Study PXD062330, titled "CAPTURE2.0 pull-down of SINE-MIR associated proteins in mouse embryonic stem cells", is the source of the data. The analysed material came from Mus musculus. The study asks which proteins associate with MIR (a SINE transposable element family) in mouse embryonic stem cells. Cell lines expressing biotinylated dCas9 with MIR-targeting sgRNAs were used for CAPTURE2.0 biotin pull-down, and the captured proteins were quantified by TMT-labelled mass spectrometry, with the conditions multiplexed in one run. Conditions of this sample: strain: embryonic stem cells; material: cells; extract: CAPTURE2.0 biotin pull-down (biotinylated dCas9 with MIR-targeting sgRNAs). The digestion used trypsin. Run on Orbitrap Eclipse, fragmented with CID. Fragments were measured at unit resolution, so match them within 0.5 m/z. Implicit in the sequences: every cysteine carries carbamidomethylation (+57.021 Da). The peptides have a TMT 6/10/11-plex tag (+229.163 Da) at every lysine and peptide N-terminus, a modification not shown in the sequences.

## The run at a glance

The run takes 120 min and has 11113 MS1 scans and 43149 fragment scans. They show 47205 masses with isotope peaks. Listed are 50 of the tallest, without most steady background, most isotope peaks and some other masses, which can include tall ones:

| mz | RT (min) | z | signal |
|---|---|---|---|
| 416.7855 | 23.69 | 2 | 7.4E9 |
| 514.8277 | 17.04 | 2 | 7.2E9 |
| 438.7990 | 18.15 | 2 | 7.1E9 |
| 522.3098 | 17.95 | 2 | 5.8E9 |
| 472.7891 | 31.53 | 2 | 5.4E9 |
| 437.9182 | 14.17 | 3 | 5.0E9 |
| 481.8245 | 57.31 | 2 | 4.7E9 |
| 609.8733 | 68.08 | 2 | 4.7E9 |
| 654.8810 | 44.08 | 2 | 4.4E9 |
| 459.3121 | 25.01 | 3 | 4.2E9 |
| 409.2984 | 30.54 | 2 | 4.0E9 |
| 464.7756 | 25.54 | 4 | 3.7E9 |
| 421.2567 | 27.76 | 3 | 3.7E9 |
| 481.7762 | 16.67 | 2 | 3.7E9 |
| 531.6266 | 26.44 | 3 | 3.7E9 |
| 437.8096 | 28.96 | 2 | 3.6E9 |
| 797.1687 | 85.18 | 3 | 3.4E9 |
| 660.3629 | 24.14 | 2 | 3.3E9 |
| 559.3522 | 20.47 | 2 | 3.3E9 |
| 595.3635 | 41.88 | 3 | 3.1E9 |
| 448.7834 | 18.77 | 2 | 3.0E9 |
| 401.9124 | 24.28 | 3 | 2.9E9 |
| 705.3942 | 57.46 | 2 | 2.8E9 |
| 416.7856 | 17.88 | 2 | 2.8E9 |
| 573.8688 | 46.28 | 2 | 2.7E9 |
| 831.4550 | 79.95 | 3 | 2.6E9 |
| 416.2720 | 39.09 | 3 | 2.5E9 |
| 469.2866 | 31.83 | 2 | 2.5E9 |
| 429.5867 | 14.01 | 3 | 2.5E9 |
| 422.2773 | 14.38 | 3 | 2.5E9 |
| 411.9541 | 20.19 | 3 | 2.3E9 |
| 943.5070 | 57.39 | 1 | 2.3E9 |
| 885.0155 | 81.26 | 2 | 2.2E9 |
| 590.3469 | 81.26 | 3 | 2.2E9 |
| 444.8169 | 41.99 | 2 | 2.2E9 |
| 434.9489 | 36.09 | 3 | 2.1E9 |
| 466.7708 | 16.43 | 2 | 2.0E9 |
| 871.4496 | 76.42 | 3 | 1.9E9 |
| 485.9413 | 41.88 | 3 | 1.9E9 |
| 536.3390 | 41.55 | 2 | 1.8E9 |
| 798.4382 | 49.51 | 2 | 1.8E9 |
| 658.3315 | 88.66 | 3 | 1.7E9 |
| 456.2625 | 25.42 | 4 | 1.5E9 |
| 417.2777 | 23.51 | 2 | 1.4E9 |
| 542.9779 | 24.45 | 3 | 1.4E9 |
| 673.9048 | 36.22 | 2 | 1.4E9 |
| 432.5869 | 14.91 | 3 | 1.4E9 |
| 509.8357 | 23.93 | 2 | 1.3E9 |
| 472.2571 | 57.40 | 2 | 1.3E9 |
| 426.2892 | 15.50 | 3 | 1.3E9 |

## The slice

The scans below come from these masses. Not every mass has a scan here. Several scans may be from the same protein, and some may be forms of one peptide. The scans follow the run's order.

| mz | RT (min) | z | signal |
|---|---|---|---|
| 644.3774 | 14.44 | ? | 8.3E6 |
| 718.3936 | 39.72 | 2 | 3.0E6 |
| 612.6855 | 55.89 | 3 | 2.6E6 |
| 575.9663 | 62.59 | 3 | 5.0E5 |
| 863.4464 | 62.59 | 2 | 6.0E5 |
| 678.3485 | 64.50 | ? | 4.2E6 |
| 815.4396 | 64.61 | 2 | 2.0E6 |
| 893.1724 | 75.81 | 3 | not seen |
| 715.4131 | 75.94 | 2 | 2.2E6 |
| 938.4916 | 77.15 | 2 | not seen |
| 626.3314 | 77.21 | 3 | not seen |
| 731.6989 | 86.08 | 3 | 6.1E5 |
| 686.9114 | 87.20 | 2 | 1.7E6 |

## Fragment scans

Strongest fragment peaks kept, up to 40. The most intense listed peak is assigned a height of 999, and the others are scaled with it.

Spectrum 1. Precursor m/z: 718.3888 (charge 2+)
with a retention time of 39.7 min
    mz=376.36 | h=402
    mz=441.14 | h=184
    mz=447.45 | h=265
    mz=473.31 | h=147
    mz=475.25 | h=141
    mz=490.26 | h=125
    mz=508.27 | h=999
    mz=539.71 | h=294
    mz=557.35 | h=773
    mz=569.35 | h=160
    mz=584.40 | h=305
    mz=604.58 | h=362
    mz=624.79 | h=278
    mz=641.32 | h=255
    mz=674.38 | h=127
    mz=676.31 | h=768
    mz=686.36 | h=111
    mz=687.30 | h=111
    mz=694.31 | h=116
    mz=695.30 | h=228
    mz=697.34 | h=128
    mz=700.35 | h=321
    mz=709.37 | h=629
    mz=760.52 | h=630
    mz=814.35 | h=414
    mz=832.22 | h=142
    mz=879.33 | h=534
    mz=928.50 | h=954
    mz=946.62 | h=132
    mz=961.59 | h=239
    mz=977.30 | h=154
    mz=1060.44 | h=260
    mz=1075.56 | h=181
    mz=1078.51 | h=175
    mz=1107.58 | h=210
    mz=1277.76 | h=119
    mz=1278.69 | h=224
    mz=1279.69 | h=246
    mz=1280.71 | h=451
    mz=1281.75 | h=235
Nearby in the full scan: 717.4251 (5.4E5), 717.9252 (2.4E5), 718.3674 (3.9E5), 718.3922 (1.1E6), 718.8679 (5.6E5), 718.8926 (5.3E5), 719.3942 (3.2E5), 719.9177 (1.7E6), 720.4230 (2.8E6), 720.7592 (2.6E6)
Call: VIDQQN[Deamidated]GLYR - uncertain, 45%; or VIDQ[Deamidated]QNGLYR - outside chance, 25%; or something else - outside chance, 30%
Localization is not certain.
Peaks accounted for (first sequence): y6^2 = 376.36 | y4-H2O = 490.26 | y4 = 508.27 | b3 = 557.35 | precursor-H2O^2 = 709.37 | y7 = 879.33 | b6 = 928.50 | y9 = 1107.58

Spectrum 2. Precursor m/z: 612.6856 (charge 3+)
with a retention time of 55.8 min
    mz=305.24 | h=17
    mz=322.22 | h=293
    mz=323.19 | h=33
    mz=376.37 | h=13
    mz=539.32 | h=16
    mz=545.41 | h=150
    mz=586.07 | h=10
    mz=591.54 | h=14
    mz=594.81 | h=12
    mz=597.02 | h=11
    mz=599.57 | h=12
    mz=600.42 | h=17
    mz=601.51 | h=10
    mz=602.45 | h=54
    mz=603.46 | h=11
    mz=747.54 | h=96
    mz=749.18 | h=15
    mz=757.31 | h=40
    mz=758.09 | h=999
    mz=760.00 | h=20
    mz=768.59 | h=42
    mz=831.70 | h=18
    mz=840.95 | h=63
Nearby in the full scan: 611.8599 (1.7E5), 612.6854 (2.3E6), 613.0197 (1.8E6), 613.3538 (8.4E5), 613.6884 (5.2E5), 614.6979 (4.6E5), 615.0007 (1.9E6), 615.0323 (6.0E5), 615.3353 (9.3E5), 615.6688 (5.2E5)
Call: ATVMDVKPVDFR - probable, 90%
Peaks accounted for: y2 = 322.22 | y7^2 = 545.41 | b7^2 = 602.45 | b5 = 747.54 | b10^2 = 758.09 | y11^2 = 768.59

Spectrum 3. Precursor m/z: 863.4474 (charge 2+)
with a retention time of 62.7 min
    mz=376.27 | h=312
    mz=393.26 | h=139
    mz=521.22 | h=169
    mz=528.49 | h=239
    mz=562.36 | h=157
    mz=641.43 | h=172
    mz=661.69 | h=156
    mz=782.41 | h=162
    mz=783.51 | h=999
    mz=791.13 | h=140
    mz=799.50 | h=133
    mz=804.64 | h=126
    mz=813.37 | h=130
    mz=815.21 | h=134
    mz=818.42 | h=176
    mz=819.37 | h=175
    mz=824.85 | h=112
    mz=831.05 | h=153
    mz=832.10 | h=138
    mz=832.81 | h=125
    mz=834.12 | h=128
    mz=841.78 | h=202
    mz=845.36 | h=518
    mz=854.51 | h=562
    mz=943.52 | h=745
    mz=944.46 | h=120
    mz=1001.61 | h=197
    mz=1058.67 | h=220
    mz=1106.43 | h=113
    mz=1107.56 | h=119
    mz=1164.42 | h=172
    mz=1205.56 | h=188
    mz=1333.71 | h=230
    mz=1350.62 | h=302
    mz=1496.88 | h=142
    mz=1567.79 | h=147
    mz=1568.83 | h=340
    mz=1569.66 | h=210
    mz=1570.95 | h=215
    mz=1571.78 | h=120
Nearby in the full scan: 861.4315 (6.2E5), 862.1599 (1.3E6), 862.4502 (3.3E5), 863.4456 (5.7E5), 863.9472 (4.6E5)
Call: YQFDAFYGEK - secure, 99%
Peaks accounted for: y1 = 376.27 | b1 = 393.26 | b2 = 521.22 | y3 = 562.36 | b4 = 783.51 | y6 = 943.52 | y6 iso1 = 944.46 | b6 = 1001.61 | y7 = 1058.67 | b7 = 1164.42 | y8 = 1205.56 | y9 = 1333.71 | b9 = 1350.62

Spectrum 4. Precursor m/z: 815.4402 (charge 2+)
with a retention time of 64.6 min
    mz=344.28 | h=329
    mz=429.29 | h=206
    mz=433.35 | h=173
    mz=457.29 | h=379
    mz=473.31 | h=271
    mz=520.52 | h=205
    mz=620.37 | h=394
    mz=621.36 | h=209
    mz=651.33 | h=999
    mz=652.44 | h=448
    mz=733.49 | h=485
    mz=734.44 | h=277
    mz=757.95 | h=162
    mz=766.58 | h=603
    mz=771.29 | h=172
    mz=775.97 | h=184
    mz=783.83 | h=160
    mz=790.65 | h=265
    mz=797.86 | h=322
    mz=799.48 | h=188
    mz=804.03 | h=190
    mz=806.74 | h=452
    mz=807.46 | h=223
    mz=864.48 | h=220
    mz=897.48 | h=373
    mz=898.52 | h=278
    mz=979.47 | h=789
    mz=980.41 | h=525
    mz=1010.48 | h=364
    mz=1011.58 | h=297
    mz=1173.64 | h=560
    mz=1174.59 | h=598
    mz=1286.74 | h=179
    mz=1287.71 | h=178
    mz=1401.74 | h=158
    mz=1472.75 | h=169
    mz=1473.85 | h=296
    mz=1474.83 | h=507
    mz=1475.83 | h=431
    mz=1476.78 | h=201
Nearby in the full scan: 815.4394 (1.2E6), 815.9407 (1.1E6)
Call: NIYLMDMSGK - secure, 99%
Peaks accounted for: b1 = 344.28 | a2 = 429.29 | y2 = 433.35 | b2 = 457.29 | y3 = 520.52 | b3 = 620.37 | b3 iso1 = 621.36 | y4 = 651.33 | y4 iso1 = 652.44 | b4 = 733.49 | b4 iso1 = 734.44 | y5 = 766.58 | precursor-H2O^2 = 806.74 | b5 = 864.48 | y6 = 897.48 | b6 = 979.47 | b6 iso1 = 980.41 | y7 = 1010.48 | y7 iso1 = 1011.58 | y8 = 1173.64 | y9 = 1286.74 | y9 iso1 = 1287.71

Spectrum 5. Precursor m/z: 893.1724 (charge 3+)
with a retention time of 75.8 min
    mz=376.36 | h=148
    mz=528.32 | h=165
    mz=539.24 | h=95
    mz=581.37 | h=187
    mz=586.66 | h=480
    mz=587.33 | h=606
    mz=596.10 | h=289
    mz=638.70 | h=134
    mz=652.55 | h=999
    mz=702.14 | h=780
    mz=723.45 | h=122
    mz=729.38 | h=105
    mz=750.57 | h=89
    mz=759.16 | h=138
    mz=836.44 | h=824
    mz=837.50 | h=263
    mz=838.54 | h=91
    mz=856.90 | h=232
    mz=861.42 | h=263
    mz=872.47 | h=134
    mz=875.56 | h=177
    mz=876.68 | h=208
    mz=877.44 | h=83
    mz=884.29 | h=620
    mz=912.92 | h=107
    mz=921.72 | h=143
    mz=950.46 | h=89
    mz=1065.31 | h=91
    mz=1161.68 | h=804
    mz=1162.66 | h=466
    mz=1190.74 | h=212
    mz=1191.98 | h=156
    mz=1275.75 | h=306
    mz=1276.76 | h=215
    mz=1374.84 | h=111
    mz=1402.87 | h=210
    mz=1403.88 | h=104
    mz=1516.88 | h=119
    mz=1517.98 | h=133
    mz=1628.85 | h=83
Call: SLSVLSSSTVIVNPDIPEAYK - probable, 90%
Peaks accounted for: y1 = 376.36 | y2 = 539.24 | y8^2 = 581.37 | b10-H2O^2 or b10-NH3^2 = 587.33 | b10^2 = 596.10 | y9^2 = 638.70 | b11^2 = 652.55 | b12^2 = 702.14 | b5 = 729.38 | b13^2 = 759.16 | y5 = 836.44 | y5 iso1 = 837.50 | a7 = 875.56 | b16^2 = 921.72 | y8 = 1161.68 | y8 iso1 = 1162.66 | b10 = 1190.74 | y9 = 1275.75 | y9 iso1 = 1276.76 | y10 = 1374.84 | b12 = 1402.87 | b12 iso1 = 1403.88 | b13 = 1516.88 | b13 iso1 = 1517.98

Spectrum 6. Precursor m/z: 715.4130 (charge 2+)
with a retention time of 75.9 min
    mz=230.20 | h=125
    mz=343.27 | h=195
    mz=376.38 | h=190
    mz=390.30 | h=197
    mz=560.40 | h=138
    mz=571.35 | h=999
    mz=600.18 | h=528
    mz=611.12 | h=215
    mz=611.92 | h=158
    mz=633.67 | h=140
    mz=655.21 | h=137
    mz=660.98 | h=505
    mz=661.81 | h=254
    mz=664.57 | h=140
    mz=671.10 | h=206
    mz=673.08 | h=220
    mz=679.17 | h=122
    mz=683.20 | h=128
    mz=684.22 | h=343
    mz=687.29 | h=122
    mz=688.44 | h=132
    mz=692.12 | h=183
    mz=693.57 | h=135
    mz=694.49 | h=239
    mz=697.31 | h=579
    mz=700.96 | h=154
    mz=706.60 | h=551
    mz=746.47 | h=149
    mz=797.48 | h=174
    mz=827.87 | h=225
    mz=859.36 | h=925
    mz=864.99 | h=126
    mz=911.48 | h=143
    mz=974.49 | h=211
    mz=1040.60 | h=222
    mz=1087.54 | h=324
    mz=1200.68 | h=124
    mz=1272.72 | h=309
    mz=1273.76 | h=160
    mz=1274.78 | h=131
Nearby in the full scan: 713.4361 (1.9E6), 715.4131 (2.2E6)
Call: LLDLLNEGSAR - secure, 99%
Peaks accounted for: b1 = 343.27 | y4 = 390.30 | b3 = 571.35 | precursor-H2O^2 = 706.60 | y7 = 746.47 | b5 = 797.48 | y8 = 859.36 | b6 = 911.48 | y9 = 974.49 | b7 = 1040.60 | y10 = 1087.54

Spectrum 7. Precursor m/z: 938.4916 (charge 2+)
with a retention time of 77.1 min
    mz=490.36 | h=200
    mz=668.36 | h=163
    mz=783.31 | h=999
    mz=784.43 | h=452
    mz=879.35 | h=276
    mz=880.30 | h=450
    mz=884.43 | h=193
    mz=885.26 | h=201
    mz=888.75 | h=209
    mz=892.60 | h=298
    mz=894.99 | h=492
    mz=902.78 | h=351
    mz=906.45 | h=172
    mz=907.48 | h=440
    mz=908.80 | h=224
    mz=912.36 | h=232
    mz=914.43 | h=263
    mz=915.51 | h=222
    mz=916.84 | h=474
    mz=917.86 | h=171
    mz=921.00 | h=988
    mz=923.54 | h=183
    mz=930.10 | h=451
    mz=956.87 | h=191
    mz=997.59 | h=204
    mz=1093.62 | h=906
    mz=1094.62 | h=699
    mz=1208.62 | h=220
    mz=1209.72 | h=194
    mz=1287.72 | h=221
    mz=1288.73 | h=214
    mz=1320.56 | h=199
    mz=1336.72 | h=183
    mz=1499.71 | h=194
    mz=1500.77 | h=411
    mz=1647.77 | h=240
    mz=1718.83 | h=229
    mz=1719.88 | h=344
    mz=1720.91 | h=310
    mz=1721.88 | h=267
Call: FYQDTISALNFTAR - probable, 90%
Peaks accounted for: b3 = 668.36 | b4 = 783.31 | b4 iso1 = 784.43 | y8 = 879.35 | b5 = 884.43 | b6 = 997.59 | y10 = 1093.62 | y10 iso1 = 1094.62 | y11 = 1208.62 | y11 iso1 = 1209.72 | y12 = 1336.72 | y13 = 1499.71

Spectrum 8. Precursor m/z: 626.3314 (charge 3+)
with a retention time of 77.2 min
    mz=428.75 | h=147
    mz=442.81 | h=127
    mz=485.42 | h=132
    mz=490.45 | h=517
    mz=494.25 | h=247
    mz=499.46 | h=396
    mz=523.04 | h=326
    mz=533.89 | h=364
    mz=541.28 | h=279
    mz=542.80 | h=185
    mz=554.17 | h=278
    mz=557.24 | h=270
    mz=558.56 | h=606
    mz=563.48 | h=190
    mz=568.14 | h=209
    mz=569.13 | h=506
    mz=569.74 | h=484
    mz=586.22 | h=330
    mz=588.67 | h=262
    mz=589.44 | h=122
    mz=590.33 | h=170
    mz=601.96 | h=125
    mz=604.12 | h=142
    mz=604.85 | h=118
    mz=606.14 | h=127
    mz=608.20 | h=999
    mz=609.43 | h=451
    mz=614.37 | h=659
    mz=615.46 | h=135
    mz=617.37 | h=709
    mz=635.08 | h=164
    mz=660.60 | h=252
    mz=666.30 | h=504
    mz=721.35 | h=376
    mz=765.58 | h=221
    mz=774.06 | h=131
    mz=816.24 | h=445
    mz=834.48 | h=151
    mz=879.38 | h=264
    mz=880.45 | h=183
Call: FYQDTISALNFTAR picked at isotope +1 - probable, 90%
Peaks accounted for: y4 = 494.25 | b7-H2O^2 = 533.89 | b7^2 = 542.80 | y5-H2O = 590.33 | y11^2 = 604.85 | y5 = 608.20 | b9^2 = 635.08 | y6 = 721.35 | b11^2 = 765.58 | b12^2 = 816.24 | y8 = 879.38 | y8 iso1 = 880.45

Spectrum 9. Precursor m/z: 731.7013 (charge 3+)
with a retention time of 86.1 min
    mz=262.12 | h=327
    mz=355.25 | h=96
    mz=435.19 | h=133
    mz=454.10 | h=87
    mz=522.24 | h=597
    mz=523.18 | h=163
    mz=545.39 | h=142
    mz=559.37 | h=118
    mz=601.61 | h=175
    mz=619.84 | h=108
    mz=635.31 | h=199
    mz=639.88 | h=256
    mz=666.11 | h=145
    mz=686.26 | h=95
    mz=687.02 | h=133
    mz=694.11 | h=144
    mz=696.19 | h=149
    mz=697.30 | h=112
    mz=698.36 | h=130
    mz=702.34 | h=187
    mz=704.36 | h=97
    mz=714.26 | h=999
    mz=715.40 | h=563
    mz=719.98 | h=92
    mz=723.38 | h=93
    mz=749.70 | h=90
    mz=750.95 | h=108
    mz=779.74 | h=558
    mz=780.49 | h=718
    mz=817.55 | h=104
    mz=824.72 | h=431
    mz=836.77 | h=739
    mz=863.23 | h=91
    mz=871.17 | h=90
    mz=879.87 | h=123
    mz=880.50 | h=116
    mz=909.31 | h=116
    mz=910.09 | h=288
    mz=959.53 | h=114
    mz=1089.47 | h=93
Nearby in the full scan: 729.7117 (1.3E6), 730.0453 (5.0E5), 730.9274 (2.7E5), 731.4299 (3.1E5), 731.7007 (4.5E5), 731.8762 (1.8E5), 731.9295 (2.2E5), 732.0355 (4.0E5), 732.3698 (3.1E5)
Call: LSNMDPAMLENLLSMER - probable, 90%
Peaks accounted for: y4^2 = 262.12 | y3 = 435.19 | y4 = 522.24 | y4 iso1 = 523.18 | b8^2 = 545.39 | y5 = 635.31 | y12^2 = 702.34 | b11-H2O^2 = 714.26 | b11^2 = 723.38 | y13-H2O^2 = 750.95 | b12^2 = 779.74 | b13^2 = 836.77 | b14-H2O^2 = 871.17 | b14^2 = 879.87 | b8 = 1089.47

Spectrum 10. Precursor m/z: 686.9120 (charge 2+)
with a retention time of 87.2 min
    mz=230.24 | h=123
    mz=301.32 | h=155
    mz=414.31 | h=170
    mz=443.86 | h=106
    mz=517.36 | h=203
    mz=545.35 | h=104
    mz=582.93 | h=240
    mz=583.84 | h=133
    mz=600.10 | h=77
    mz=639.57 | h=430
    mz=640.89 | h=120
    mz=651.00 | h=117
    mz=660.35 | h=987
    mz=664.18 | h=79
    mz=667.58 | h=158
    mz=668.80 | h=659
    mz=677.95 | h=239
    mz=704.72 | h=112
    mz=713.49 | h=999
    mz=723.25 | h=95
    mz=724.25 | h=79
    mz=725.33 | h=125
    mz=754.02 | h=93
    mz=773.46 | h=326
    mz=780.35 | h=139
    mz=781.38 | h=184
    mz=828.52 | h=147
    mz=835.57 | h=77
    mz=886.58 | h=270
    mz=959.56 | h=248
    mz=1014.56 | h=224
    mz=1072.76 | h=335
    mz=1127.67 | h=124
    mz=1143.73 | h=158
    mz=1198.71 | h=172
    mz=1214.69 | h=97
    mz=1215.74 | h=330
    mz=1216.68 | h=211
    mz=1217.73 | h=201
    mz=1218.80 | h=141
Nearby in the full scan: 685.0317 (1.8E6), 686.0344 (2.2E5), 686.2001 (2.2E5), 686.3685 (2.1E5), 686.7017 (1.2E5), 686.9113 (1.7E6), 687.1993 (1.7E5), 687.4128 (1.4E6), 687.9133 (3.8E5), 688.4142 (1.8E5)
Call: ALMDLLQLAR - secure, 99%
Peaks accounted for: b1 = 301.32 | b2 = 414.31 | a3 = 517.36 | b3 = 545.35 | b4 = 660.35 | precursor-H2O^2 = 677.95 | y6 = 713.49 | b5 = 773.46 | y7 = 828.52 | b6 = 886.58 | y8 = 959.56 | b7 = 1014.56 | y9 = 1072.76 | b8 = 1127.67 | b9 = 1198.71

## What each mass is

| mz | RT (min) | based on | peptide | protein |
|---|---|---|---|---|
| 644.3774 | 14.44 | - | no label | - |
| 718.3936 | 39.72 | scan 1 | VIDQQN[Deamidated]GLYR (only a guess) | Rpa1, if the peptide is right |
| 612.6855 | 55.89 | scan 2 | ATVMDVKPVDFR | Rpa1 |
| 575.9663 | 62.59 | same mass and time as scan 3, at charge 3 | YQFDAFYGEK | Kif22 |
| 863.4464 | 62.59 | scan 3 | YQFDAFYGEK | Kif22 |
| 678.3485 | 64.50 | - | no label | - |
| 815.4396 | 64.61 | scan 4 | NIYLMDMSGK | Rpa1 |
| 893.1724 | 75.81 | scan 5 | SLSVLSSSTVIVNPDIPEAYK | Rpa1 |
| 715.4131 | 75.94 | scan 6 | LLDLLNEGSAR | Kif22 |
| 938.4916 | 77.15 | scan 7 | FYQDTISALNFTAR | Kif22 |
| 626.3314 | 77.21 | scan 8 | FYQDTISALNFTAR picked at isotope +1 | Kif22 |
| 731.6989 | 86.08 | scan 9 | LSNMDPAMLENLLSMER | Kif22 |
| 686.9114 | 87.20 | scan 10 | ALMDLLQLAR | Kif22 |

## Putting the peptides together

- Scans 2, 4 and 5: 3 peptides of Replication protein A 70 kDa DNA-binding subunit (Rpa1, Q8VEE4). These scans cover residues 354-363, 399-419 and 598-609 of its 623 residues. Scan 1 may belong here too.
- Scans 3, 6, 7, 8, 9 and 10: 5 peptides of Kinesin-like protein KIF22 (Kif22, Q3V300). These scans cover residues 83-92, 145-154, 346-359, 427-443 and 587-597 of its 660 residues.